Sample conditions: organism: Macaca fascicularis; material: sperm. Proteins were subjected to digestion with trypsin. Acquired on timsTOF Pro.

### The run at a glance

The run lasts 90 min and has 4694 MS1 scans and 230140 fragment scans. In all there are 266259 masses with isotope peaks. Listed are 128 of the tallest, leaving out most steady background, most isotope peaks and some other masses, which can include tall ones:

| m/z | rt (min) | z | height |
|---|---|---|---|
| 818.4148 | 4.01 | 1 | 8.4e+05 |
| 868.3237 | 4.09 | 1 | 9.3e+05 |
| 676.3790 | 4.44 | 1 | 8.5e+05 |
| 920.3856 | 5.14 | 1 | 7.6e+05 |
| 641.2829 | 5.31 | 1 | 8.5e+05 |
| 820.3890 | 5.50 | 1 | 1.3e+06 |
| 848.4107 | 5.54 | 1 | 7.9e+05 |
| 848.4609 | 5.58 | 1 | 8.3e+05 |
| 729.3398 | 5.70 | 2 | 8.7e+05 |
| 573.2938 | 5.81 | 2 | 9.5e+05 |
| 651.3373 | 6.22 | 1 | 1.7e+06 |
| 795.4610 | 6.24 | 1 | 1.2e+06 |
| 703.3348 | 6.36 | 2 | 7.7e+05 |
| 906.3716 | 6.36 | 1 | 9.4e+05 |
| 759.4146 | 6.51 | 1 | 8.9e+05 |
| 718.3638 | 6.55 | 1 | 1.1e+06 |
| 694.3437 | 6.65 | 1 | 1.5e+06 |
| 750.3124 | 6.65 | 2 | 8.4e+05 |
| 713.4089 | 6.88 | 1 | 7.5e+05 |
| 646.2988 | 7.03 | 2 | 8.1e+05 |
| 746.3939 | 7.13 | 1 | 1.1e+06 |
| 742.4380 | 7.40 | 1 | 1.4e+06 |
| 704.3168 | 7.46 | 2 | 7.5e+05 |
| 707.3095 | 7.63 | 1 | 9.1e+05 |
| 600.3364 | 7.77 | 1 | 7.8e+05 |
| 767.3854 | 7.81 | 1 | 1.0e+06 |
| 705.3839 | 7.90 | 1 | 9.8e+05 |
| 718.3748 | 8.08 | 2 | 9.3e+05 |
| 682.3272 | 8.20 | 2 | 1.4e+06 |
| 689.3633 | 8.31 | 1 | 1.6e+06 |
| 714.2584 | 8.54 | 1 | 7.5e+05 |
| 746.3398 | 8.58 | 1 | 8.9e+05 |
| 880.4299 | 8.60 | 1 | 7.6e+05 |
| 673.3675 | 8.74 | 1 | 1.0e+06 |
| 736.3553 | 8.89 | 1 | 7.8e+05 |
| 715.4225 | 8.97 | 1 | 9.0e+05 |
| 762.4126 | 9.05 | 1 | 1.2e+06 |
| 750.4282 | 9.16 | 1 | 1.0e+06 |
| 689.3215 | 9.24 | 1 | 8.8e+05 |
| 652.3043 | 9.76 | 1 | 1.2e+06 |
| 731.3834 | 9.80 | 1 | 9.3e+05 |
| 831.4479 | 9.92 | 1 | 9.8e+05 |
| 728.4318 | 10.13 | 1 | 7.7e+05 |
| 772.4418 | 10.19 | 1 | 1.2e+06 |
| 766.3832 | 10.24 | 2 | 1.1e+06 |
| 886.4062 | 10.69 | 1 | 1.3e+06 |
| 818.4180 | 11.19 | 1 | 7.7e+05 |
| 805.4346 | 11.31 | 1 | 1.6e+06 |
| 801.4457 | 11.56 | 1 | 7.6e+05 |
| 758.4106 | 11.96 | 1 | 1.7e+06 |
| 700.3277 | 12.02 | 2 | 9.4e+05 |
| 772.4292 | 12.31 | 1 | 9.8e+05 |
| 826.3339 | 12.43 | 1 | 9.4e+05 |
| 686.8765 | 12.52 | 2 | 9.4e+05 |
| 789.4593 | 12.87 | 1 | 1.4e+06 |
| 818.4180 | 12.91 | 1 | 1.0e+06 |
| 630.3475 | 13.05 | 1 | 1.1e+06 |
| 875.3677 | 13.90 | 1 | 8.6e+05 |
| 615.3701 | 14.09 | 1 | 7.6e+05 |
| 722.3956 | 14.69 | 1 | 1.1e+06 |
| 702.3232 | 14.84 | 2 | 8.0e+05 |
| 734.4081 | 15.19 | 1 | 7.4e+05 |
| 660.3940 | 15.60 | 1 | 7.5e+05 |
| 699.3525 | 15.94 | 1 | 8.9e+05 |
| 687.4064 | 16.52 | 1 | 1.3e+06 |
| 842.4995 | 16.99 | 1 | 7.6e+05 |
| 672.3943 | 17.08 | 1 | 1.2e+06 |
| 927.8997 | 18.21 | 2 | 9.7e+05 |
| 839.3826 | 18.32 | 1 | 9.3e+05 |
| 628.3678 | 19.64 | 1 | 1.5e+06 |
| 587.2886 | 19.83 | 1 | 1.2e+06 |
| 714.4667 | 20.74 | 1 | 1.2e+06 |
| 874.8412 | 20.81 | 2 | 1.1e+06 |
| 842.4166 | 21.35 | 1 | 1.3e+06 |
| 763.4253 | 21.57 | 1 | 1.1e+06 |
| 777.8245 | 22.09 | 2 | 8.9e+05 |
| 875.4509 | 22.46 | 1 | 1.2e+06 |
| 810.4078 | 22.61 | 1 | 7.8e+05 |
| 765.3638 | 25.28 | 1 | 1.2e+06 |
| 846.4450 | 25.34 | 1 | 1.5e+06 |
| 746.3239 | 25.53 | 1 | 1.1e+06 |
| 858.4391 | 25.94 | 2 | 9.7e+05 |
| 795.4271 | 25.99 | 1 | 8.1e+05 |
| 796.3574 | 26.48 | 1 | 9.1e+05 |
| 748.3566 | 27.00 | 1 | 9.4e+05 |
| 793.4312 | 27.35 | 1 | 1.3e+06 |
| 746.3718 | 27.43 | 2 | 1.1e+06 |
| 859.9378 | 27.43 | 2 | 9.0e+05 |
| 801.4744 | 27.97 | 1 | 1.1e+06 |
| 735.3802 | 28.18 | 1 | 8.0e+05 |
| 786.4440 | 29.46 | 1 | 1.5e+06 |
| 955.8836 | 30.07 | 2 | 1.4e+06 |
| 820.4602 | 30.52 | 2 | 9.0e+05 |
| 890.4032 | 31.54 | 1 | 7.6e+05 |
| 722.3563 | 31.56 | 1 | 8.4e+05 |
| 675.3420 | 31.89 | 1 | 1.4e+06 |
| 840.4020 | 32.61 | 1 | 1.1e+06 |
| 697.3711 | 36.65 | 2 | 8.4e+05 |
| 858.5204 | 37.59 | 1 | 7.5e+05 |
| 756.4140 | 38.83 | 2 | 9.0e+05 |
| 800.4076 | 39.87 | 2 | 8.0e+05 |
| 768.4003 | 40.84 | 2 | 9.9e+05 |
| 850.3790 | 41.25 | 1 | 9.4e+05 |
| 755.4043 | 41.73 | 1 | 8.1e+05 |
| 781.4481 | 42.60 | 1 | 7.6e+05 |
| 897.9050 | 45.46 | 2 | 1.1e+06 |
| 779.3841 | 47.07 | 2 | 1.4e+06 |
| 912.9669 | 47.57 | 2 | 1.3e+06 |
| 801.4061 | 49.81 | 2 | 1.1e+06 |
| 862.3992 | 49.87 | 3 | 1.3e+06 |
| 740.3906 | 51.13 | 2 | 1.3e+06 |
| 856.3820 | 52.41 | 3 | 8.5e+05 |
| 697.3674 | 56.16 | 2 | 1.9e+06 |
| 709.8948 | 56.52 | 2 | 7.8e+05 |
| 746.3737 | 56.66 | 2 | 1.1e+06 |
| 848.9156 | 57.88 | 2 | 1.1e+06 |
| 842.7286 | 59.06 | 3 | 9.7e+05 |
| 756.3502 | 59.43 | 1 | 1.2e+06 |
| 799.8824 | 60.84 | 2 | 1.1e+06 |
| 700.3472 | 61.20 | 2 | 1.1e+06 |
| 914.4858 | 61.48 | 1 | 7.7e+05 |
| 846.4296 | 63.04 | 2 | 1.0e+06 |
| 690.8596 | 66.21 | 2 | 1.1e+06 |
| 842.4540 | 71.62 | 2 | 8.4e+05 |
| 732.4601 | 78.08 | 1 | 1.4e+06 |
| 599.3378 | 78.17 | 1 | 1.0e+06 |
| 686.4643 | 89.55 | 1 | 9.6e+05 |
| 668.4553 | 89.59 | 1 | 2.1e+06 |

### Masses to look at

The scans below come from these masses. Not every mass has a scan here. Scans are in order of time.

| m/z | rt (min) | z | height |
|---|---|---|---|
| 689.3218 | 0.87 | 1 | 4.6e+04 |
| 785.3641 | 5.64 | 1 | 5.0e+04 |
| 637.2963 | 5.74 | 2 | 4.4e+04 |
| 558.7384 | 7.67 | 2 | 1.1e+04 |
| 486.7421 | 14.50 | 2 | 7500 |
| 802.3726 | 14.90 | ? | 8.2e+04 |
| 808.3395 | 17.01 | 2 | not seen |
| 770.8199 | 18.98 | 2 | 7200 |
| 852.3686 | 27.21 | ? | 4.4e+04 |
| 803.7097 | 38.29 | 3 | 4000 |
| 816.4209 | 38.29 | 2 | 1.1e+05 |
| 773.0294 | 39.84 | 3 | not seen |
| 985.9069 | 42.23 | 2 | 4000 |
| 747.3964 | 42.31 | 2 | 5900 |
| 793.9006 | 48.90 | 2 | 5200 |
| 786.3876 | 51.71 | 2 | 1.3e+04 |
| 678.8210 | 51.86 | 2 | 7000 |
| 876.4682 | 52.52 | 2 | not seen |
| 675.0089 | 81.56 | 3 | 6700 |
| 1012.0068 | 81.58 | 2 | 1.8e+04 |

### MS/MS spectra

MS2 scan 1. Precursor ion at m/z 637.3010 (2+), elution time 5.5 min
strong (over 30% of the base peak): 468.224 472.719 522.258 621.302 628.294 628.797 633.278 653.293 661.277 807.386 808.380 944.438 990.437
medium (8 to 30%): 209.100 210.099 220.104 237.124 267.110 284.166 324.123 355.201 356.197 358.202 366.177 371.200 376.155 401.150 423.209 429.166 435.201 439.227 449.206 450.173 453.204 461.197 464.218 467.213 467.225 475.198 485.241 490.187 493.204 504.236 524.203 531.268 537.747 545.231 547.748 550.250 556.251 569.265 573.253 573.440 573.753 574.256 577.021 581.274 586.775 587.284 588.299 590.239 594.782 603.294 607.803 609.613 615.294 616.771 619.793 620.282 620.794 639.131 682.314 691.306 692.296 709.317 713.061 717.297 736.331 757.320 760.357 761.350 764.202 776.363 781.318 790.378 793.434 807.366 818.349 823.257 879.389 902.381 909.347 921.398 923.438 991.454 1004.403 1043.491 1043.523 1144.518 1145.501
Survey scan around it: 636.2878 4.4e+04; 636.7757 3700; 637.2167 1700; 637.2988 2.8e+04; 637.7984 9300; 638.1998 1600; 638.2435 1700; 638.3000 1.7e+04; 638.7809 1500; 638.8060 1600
Ions assigned:
| m/z | ion |
|---|---|
| 284.166 | y2 |
| 355.201 | y3 |
| 366.177 | int EVH |
| 423.209 | int VHW |
| 439.227 | a4 |
| 449.206 | b4-H2O |
| 461.197 | int HWH |
| 464.218 | y7-NH3 2+ |
| 467.225 | b4 |
| 472.719 | y7 2+ |
| 475.198 | int HEAH |
| 522.258 | y8 2+ |
| 586.775 | y9 2+ |
| 590.239 | int HWHE |
| 603.294 | y5-H2O |
| 621.302 | y5 |
| 628.294 | precursor-H2O 2+ |
| 628.797 | precursor-NH3 2+ |
| 653.293 | b5 |
| 790.378 | b6 |
| 807.386 | y6 |
| 944.438 | y7 |
| 990.437 | b8 |
| 1043.523 | y8 |
Putative peptide: TEVHWHEAHK
How sure: 0.99
Other possibilities: none close

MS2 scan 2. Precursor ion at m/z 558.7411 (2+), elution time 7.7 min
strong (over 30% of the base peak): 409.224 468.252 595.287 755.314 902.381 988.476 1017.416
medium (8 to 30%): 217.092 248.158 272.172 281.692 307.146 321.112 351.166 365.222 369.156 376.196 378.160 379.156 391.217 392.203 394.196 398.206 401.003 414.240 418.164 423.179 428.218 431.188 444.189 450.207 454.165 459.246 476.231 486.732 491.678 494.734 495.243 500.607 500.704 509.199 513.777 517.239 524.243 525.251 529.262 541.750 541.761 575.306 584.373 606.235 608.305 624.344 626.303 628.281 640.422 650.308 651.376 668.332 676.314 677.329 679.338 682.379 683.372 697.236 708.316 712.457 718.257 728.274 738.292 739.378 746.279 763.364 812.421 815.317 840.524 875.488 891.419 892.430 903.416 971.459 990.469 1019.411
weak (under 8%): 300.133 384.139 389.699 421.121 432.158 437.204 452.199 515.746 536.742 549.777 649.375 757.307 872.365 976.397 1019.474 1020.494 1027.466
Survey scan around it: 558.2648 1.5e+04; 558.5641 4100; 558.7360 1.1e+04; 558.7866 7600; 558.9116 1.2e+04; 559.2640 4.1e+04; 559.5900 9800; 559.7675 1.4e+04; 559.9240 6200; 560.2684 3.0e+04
Ions assigned:
| m/z | ion |
|---|---|
| 369.156 | y6-H2O 2+ |
| 378.160 | y6 2+ |
| 391.217 | y3-H2O |
| 409.224 | y3 |
| 595.287 | y5 |
| 738.292 | y6-NH3 |
| 755.314 | y6 |
| 902.381 | y7 |
Putative peptide: VDFC[Carbamidomethyl]ADHPR
How sure: 0.99
Other possibilities: none close

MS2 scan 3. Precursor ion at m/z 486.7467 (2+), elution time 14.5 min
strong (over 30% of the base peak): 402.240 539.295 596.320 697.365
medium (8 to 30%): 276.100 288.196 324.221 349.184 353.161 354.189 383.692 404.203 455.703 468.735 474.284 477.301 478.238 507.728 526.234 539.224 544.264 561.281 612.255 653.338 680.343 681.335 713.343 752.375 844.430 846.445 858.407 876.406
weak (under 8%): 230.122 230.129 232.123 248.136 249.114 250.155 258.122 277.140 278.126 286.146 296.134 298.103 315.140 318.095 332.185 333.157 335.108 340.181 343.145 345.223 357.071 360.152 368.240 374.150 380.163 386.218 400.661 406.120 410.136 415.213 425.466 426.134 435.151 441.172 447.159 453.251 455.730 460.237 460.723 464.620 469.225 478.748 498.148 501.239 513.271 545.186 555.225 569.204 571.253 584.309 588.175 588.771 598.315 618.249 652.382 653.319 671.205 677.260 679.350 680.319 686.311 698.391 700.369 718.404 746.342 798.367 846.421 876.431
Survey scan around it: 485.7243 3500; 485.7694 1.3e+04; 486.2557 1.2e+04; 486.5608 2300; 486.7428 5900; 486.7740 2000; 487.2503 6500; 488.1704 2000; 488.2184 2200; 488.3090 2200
Ions assigned:
| m/z | ion |
|---|---|
| 248.136 | a2 |
| 258.122 | b2-H2O |
| 288.196 | y2 |
| 340.181 | y7-H2O 2+ |
| 345.223 | y3 |
| 349.184 | y7 2+ |
| 360.152 | b3-NH3 |
| 402.240 | y4 |
| 478.238 | precursor-NH3 2+ |
| 539.295 | y5 |
| 571.253 | b5 |
| 596.320 | y6 |
| 679.350 | y7-H2O |
| 680.343 | y7-NH3 |
| 697.365 | y7 |
| 798.367 | b8 |
| 844.430 | y8 |
Putative peptide: QFTGHGGLR
How sure: 0.99
Other possibilities: none close

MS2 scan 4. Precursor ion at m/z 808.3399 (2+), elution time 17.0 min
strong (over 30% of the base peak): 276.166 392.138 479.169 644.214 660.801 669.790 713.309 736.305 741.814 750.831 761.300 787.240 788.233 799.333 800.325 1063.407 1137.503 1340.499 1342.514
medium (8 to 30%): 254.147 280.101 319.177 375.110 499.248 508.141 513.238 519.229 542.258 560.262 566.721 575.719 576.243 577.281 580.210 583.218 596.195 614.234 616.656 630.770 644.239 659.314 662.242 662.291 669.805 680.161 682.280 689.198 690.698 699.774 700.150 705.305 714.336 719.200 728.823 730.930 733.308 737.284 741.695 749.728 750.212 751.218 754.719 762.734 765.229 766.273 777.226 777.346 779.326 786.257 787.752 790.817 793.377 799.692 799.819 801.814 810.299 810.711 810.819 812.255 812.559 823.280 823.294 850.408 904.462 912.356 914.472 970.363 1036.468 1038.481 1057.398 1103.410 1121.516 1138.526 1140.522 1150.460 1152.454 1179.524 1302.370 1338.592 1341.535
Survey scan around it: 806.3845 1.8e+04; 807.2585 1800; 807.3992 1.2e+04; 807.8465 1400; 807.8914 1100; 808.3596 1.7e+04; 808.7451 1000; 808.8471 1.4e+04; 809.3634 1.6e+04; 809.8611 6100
Ions assigned:
| m/z | ion |
|---|---|
| 276.166 | b2 |
| 375.110 | y4-NH3 |
| 392.138 | y4 |
| 479.169 | y5 |
| 542.258 | b5-NH3 |
| 560.262 | b11-H2O 2+ |
| 580.210 | y6 |
| 660.801 | b13-H2O 2+ |
| 669.805 | b13 2+ |
| 713.309 | b14 2+ |
| 733.308 | b15-NH3 2+ |
| 741.814 | b15 2+ |
| 766.273 | y8 |
| 793.377 | b7 |
| 799.333 | precursor-H2O 2+ |
| 799.819 | precursor-NH3 2+ |
| 823.294 | y9 |
| 850.408 | b8 |
| 970.363 | y10 |
| 1036.468 | b10 |
| 1057.398 | y11 |
| 1137.503 | b11 |
| 1338.592 | b13 |
| 1340.499 | y14 |
Putative peptide: FKPGESFGGETSNSGD
How sure: 0.99
Other possibilities: none close

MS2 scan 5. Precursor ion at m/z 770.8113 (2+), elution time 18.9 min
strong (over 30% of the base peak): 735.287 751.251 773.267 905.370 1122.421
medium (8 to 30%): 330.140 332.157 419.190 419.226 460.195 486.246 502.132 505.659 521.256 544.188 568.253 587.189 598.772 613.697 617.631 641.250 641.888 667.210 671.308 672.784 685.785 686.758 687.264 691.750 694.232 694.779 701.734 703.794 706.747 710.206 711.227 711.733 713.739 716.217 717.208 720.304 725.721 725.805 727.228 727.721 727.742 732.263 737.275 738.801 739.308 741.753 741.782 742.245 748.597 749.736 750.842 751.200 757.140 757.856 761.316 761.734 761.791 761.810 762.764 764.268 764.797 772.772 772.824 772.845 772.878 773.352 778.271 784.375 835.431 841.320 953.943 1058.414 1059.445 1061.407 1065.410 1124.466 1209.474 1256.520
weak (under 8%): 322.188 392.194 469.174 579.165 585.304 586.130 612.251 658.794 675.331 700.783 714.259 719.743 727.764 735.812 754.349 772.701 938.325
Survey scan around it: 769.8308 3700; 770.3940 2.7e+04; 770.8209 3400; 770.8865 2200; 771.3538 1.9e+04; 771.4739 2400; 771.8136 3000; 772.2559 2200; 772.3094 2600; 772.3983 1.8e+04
Ions assigned:
| m/z | ion |
|---|---|
| 322.188 | y2 |
| 332.157 | b3 |
| 419.190 | b4 |
| 671.308 | y5 |
| 686.758 | y11 2+ |
| 735.287 | y12 2+ |
| 754.349 | y6-CH4SO |
| 761.810 | precursor-H2O 2+ |
| 905.370 | y7 |
| 1065.410 | y8 |
| 1122.421 | y9 |
| 1209.474 | y10 |
Putative peptide: APYSGC[Carbamidomethyl]SM[Oxidation]GEYFR
How sure: 0.99
Other possibilities: none close

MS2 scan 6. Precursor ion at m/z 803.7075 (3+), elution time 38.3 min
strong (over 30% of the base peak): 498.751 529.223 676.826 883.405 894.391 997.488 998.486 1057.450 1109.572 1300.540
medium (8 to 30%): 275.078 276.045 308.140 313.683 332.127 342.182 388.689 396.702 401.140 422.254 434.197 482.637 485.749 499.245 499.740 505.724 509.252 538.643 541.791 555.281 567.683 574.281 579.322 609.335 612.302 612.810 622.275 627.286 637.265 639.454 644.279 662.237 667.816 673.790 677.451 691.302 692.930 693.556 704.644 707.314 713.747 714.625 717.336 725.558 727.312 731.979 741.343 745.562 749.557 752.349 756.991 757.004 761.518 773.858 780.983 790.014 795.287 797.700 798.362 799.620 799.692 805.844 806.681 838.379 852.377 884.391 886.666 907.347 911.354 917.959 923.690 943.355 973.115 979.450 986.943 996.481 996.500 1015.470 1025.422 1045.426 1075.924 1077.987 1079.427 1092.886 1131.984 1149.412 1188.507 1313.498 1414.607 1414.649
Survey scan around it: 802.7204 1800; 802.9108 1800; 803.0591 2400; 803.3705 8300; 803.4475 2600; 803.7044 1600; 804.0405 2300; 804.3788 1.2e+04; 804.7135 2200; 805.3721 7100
Ions assigned:
| m/z | ion |
|---|---|
| 498.751 | b9 2+ |
| 529.223 | y9 2+ |
| 555.281 | b10 2+ |
| 609.335 | b6 |
| 612.302 | b11 2+ |
| 622.275 | y5 |
| 667.816 | b12-H2O 2+ |
| 676.826 | b12 2+ |
| 707.314 | y12 2+ |
| 797.700 | precursor-H2O 3+ |
| 883.405 | b8 |
| 894.391 | y8 |
| 979.450 | b9-NH3 |
| 986.943 | b18-NH3 2+ |
| 996.500 | b9 |
| 1057.450 | y9 |
| 1109.572 | b10 |
| 1131.984 | b20 2+ |
| 1300.540 | y11 |
Putative peptide: VVHSSVC[Carbamidomethyl]NILNEYGSQDSIC[Carbamidomethyl]K
How sure: 0.90
Other possibilities: none close

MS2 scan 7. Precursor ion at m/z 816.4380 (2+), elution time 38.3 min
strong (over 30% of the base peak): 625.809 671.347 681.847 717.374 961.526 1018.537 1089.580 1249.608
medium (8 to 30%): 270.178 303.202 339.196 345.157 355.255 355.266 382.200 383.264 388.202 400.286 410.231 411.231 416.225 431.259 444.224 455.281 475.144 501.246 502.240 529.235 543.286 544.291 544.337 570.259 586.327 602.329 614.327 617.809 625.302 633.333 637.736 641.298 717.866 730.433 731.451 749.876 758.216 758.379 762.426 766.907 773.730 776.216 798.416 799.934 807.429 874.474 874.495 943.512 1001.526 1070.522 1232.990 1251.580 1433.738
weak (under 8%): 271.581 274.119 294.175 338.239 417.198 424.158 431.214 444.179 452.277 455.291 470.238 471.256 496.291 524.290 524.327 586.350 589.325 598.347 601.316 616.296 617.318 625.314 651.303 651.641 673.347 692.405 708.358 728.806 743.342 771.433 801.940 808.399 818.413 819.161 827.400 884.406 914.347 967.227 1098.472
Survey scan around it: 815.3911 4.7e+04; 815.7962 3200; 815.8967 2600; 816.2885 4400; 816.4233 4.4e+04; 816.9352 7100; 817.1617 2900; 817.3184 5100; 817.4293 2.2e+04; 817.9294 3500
Ions assigned:
| m/z | ion |
|---|---|
| 270.178 | b3 |
| 274.119 | int LC[Carbamidomethyl] |
| 303.202 | y3 |
| 345.157 | int ALC[Carbamidomethyl] |
| 355.266 | a4 |
| 383.264 | b4 |
| 431.259 | y4 |
| 444.224 | int VALC[Carbamidomethyl] |
| 543.286 | b5 |
| 544.337 | y5 |
| 614.327 | b6 |
| 616.296 | y13-H2O 2+ |
| 625.314 | y13 2+ |
| 671.347 | b7 |
| 673.347 | y14-NH3 2+ |
| 681.847 | y14 2+ |
| 708.358 | y15-H2O 2+ |
| 717.374 | y15 2+ |
| 730.433 | y7 |
| 758.379 | b8 |
| 766.907 | y16 2+ |
| 807.429 | precursor-H2O 2+ |
| 874.495 | y9 |
| 884.406 | b10-H2O |
| 943.512 | y10-H2O |
| 961.526 | y10 |
| 1001.526 | y11-NH3 |
| 1018.537 | y11 |
| 1070.522 | b12-H2O |
| 1089.580 | y12 |
| 1249.608 | y13 |
| 1433.738 | y15 |
Putative peptide: VVALC[Carbamidomethyl]AGSGSSVLQGVK
How sure: 0.99
Other possibilities: none close

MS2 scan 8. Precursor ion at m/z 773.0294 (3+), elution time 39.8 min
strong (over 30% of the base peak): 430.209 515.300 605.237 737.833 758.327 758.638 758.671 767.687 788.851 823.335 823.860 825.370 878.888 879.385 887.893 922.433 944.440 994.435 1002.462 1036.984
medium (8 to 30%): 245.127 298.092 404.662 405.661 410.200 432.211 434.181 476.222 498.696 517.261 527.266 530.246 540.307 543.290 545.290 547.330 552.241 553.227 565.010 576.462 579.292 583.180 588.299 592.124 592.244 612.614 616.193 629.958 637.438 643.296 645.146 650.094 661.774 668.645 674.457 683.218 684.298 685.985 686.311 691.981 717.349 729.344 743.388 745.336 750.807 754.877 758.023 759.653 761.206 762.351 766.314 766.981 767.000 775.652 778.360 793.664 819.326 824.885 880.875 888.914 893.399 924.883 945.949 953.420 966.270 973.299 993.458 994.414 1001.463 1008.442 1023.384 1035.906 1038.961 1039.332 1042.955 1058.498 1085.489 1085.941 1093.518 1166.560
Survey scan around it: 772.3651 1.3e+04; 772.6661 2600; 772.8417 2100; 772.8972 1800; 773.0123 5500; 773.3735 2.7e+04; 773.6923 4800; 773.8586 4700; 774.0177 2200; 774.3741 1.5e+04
Ions assigned:
| m/z | ion |
|---|---|
| 245.127 | b2 |
| 430.209 | b4 |
| 515.300 | a5 |
| 517.261 | y5 |
| 543.290 | b5 |
| 579.292 | y11 2+ |
| 588.299 | y6 |
| 717.349 | y7 |
| 729.344 | y21 3+ |
| 737.833 | y14 2+ |
| 823.860 | y16 2+ |
| 878.888 | y17-H2O 2+ |
| 879.385 | y17-NH3 2+ |
| 887.893 | y17 2+ |
| 944.440 | y18 2+ |
| 1001.463 | y19 2+ |
| 1036.984 | y20 2+ |
| 1058.498 | y10 |
| 1093.518 | y21 2+ |
Putative peptide: MLANLQATSDDVHGFEAPGTSR
How sure: 0.99
Other possibilities: none close

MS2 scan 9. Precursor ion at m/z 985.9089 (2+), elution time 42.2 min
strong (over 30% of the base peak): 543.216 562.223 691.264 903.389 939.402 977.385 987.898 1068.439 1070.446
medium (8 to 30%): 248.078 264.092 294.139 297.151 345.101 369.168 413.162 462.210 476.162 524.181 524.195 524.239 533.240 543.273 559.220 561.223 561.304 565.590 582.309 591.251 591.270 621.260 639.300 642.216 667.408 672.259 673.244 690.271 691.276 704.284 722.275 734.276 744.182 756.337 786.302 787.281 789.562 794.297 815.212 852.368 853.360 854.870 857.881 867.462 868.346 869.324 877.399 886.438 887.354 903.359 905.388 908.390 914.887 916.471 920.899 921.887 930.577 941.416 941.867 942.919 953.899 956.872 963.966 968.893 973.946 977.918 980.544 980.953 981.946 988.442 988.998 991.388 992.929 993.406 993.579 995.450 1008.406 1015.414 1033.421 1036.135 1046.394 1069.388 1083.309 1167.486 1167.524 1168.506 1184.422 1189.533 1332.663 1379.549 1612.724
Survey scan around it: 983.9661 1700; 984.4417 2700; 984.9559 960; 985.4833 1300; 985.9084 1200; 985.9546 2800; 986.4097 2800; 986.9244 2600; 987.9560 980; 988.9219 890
Ions assigned:
| m/z | ion |
|---|---|
| 462.210 | y4 |
| 543.216 | b5-H2O |
| 561.223 | b5 |
| 591.270 | y5 |
| 672.259 | b6-H2O |
| 673.244 | b6-NH3 |
| 690.271 | b6 |
| 786.302 | b7-H2O |
| 787.281 | b7-NH3 |
| 852.368 | y7 |
| 903.389 | b8 |
| 939.402 | y8 |
| 977.385 | precursor-NH3 2+ |
| 1015.414 | b9-NH3 |
| 1068.439 | y9 |
| 1167.524 | y10 |
Putative peptide: MDNSLENVESNFEADEK
How sure: 0.90
Other possibilities: none close

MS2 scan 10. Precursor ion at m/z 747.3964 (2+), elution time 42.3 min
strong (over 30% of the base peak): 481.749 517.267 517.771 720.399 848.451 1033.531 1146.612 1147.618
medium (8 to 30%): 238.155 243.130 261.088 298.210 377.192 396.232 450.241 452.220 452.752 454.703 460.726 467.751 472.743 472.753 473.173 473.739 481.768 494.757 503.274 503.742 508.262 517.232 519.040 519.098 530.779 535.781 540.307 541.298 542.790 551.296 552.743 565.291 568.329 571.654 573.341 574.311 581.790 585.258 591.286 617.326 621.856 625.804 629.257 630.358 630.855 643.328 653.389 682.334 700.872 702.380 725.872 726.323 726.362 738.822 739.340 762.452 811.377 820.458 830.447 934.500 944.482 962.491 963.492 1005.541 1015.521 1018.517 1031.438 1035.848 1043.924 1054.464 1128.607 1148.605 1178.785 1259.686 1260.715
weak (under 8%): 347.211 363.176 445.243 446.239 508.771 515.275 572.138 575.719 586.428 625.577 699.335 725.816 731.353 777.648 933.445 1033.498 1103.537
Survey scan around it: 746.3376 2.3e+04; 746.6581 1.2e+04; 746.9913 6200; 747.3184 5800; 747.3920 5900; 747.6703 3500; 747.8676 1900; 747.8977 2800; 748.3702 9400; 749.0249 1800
Ions assigned:
| m/z | ion |
|---|---|
| 298.210 | int AII |
| 472.753 | b8-H2O 2+ |
| 481.749 | b8 2+ |
| 508.262 | b9-H2O 2+ |
| 517.267 | b9 2+ |
| 517.771 | b9 2+ isotope |
| 565.291 | b10-NH3 2+ |
| 630.358 | b11 2+ |
| 630.855 | b11 2+ isotope |
| 702.380 | b6-H2O |
| 720.399 | b6 |
| 820.458 | a7 |
| 830.447 | b7-H2O |
| 848.451 | b7 |
| 934.500 | a8 |
| 944.482 | b8-H2O |
| 962.491 | b8 |
| 963.492 | b8 isotope |
| 1005.541 | a9 |
| 1015.521 | b9-H2O |
| 1033.531 | b9 |
| 1128.607 | b10-H2O |
| 1146.612 | b10 |
| 1147.618 | b10 isotope |
| 1259.686 | b11 |
Putative peptide: EQVHLIQNAIIES
How sure: 0.98
Other possibilities: none close

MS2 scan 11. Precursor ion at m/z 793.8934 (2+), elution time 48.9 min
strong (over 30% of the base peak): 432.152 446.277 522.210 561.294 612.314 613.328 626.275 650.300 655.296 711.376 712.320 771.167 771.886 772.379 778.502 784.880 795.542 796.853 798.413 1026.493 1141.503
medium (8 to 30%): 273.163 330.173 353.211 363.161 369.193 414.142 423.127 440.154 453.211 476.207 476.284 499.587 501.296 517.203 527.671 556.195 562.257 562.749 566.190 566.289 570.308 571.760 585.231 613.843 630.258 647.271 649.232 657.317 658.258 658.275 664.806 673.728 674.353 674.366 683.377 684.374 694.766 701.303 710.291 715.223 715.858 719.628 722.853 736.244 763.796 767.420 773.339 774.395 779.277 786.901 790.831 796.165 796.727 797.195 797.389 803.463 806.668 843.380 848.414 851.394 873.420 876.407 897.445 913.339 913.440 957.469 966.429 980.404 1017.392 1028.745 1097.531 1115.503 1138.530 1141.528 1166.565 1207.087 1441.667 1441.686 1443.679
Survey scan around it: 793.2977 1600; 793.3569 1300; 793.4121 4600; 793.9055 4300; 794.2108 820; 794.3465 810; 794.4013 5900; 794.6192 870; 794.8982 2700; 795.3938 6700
Ions assigned:
| m/z | ion |
|---|---|
| 369.193 | b3-NH3 |
| 446.277 | y3 |
| 561.294 | y4 |
| 562.257 | b9-H2O 2+ |
| 562.749 | b9-NH3 2+ |
| 612.314 | b5 |
| 655.296 | b10-H2O 2+ |
| 683.377 | a6 |
| 711.376 | b6 |
| 897.445 | b7 |
| 957.469 | y7-H2O |
| 1026.493 | b8 |
| 1141.528 | b9 |
Putative peptide: TQRPEVWEDWLK
How sure: 0.50
Other possibilities: something else - 0.50

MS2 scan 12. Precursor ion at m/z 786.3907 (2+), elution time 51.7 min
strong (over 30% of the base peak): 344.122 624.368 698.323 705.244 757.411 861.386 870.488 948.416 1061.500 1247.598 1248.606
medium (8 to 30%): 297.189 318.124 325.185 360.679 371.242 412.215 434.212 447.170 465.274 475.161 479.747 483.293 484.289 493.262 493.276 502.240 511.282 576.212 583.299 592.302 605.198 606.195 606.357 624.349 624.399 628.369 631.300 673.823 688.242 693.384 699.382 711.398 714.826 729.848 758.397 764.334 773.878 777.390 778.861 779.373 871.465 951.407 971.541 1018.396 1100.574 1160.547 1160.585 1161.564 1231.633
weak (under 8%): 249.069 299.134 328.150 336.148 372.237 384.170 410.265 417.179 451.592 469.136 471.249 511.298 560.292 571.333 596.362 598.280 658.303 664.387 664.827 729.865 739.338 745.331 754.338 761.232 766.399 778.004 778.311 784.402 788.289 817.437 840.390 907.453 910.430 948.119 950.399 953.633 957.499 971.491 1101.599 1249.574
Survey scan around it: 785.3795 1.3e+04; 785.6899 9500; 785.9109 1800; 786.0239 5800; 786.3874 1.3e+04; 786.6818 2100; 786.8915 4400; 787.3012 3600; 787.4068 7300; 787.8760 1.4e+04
Ions assigned:
| m/z | ion |
|---|---|
| 297.189 | a4 |
| 318.124 | y2-NH3 |
| 325.185 | b4 |
| 412.215 | b5 |
| 434.212 | y3 |
| 493.276 | b6-H2O |
| 511.282 | b6 |
| 606.357 | b7-H2O |
| 624.368 | b7 |
| 693.384 | b8-H2O |
| 698.323 | y5 |
| 711.398 | b8 |
| 777.390 | precursor-H2O 2+ |
| 861.386 | y6 |
| 948.416 | y7 |
| 957.499 | b10-H2O |
| 1061.500 | y8 |
| 1247.598 | y10 |
| 1248.606 | y10 isotope |
Putative peptide: GPGLSVLSYTYVC[Carbamidomethyl]R
How sure: 0.99
Other possibilities: none close

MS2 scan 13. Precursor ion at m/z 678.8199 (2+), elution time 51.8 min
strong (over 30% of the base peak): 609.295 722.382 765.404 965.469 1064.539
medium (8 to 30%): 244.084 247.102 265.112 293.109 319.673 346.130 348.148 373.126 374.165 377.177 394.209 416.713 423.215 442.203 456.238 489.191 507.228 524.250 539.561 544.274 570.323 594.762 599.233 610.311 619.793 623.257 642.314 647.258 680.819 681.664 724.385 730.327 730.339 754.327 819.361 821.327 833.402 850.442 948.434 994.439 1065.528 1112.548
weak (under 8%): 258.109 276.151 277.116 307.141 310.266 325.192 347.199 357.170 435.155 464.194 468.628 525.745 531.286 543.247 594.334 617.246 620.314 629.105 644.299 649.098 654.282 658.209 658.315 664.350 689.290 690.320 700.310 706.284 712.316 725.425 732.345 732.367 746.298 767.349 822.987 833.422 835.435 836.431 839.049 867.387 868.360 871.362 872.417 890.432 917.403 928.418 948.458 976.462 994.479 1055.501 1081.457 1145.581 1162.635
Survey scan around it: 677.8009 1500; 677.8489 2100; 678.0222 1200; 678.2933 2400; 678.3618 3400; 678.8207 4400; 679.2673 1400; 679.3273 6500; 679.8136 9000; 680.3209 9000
Ions assigned:
| m/z | ion |
|---|---|
| 265.112 | a2 |
| 276.151 | y2 |
| 293.109 | b2 |
| 374.165 | b3-H2O |
| 416.713 | y6-H2O 2+ |
| 423.215 | y3 |
| 489.191 | b4-H2O |
| 524.250 | y8-NH3 2+ |
| 609.295 | y4 |
| 617.246 | b5-H2O |
| 722.382 | y5 |
| 730.339 | b6-H2O |
| 833.422 | y6-NH3 |
| 850.442 | y6 |
| 917.403 | b7-NH3 |
| 948.458 | y7-NH3 |
| 965.469 | y7 |
| 1064.539 | y8 |
Putative peptide: EYVDQLWFEK
How sure: 0.98
Other possibilities: none close

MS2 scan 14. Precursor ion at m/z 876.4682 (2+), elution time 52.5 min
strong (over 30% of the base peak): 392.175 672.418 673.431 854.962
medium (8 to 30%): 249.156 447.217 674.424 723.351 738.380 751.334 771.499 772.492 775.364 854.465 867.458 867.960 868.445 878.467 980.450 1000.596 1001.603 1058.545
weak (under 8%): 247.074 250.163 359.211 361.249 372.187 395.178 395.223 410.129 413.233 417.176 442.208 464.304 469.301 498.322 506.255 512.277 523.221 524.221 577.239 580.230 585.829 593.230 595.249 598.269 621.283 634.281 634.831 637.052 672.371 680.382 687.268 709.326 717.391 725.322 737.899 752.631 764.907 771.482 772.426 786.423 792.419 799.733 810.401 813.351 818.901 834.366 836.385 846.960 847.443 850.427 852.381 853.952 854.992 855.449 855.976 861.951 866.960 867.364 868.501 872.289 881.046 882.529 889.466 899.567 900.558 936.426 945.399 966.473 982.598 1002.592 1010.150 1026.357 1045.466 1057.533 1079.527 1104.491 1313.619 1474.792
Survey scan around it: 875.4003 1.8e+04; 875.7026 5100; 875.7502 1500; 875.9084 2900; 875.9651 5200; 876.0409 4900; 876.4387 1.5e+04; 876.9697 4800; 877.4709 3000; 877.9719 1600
Ions assigned: none made
Putative peptide: no reliable match

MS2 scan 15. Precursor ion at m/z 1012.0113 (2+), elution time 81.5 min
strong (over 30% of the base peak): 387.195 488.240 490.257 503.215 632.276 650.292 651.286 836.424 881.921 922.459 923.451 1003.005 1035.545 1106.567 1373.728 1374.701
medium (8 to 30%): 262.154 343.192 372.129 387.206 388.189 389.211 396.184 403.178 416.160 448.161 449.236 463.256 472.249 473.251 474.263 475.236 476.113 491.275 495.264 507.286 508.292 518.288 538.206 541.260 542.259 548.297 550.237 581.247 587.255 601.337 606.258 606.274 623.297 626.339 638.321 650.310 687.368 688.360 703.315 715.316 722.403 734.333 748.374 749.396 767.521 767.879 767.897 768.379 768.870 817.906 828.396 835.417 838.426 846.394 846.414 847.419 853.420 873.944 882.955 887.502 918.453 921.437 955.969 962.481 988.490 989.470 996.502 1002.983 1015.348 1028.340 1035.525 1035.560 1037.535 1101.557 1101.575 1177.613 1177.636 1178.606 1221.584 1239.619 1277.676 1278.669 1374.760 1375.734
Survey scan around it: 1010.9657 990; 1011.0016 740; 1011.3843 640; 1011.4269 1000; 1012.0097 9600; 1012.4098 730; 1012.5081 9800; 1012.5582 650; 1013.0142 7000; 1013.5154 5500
Ions assigned:
| m/z | ion |
|---|---|
| 343.192 | int AALS |
| 387.195 | y3 |
| 389.211 | b4 |
| 449.236 | int SFLT |
| 472.249 | b5-H2O |
| 488.240 | y4 |
| 490.257 | b5 |
| 601.337 | y5 |
| 632.276 | b6-H2O |
| 650.292 | b6 |
| 687.368 | y13 2+ |
| 817.906 | y15 2+ |
| 828.396 | b8-H2O |
| 835.417 | y7 |
| 846.414 | b8 |
| 853.420 | y16 2+ |
| 881.921 | y17 2+ |
| 922.459 | y8 |
| 988.490 | b10 |
| 1003.005 | precursor-H2O 2+ |
| 1035.545 | y9 |
| 1101.575 | b11 |
| 1106.567 | y10 |
| 1177.613 | y11 |
| 1373.728 | y13 |
Putative peptide: LFGATC[Carbamidomethyl]PVAALSSFLTPDR
How sure: 0.99
Other possibilities: none close

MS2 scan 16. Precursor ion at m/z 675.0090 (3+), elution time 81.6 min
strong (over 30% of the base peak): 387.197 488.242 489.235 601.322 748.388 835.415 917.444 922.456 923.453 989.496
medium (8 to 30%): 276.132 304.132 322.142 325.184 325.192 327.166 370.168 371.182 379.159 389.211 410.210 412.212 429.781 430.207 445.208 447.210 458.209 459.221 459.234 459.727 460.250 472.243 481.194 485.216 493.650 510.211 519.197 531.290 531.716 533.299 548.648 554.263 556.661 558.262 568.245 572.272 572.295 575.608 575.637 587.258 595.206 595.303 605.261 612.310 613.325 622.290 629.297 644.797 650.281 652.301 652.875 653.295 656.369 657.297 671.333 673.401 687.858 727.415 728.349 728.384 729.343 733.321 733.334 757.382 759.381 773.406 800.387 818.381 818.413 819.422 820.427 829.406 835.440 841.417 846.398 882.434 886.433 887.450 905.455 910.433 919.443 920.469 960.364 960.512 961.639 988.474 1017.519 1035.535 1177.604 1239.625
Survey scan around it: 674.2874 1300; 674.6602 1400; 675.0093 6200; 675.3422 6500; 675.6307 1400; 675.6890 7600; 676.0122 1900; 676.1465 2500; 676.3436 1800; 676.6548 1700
Same neutral mass as scan 15, in a different charge state and at about the same time. The peaks in common include that scan's b8, b10, y3, y4, y7, y8, y9 and y11.
Ions assigned:
| m/z | ion |
|---|---|
| 276.132 | int FGA |
| 370.168 | y3-NH3 |
| 387.197 | y3 |
| 389.211 | b4 |
| 472.243 | b5-H2O |
| 488.242 | y4 |
| 601.322 | y5 |
| 622.290 | a6 |
| 650.281 | b6 |
| 729.343 | b7-H2O |
| 748.388 | y6 |
| 818.381 | y7-NH3 |
| 818.413 | a8 |
| 835.415 | y7 |
| 846.398 | b8 |
| 917.444 | b9 |
| 922.456 | y8 |
| 988.474 | b10 |
| 1017.519 | y9-H2O |
| 1035.535 | y9 |
| 1177.604 | y11 |
Putative peptide: LFGATC[Carbamidomethyl]PVAALSSFLTPDR
How sure: 0.99
Other possibilities: none close

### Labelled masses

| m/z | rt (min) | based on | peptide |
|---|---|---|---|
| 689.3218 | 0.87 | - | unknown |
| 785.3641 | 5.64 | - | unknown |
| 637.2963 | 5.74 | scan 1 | TEVHWHEAHK |
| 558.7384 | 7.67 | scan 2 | VDFC[Carbamidomethyl]ADHPR |
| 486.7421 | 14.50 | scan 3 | QFTGHGGLR |
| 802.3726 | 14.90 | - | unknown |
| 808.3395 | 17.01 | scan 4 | FKPGESFGGETSNSGD |
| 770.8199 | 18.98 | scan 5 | APYSGC[Carbamidomethyl]SM[Oxidation]GEYFR |
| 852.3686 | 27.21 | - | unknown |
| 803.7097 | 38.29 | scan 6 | VVHSSVC[Carbamidomethyl]NILNEYGSQDSIC[Carbamidomethyl]K |
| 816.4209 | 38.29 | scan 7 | VVALC[Carbamidomethyl]AGSGSSVLQGVK |
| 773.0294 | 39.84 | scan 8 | MLANLQATSDDVHGFEAPGTSR |
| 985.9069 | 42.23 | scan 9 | MDNSLENVESNFEADEK |
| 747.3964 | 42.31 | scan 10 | EQVHLIQNAIIES |
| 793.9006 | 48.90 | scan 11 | TQRPEVWEDWLK (only a guess) |
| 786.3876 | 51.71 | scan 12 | GPGLSVLSYTYVC[Carbamidomethyl]R |
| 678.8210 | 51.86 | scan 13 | EYVDQLWFEK |
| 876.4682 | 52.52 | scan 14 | unknown |
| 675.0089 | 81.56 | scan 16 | LFGATC[Carbamidomethyl]PVAALSSFLTPDR |
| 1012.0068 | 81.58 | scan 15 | LFGATC[Carbamidomethyl]PVAALSSFLTPDR |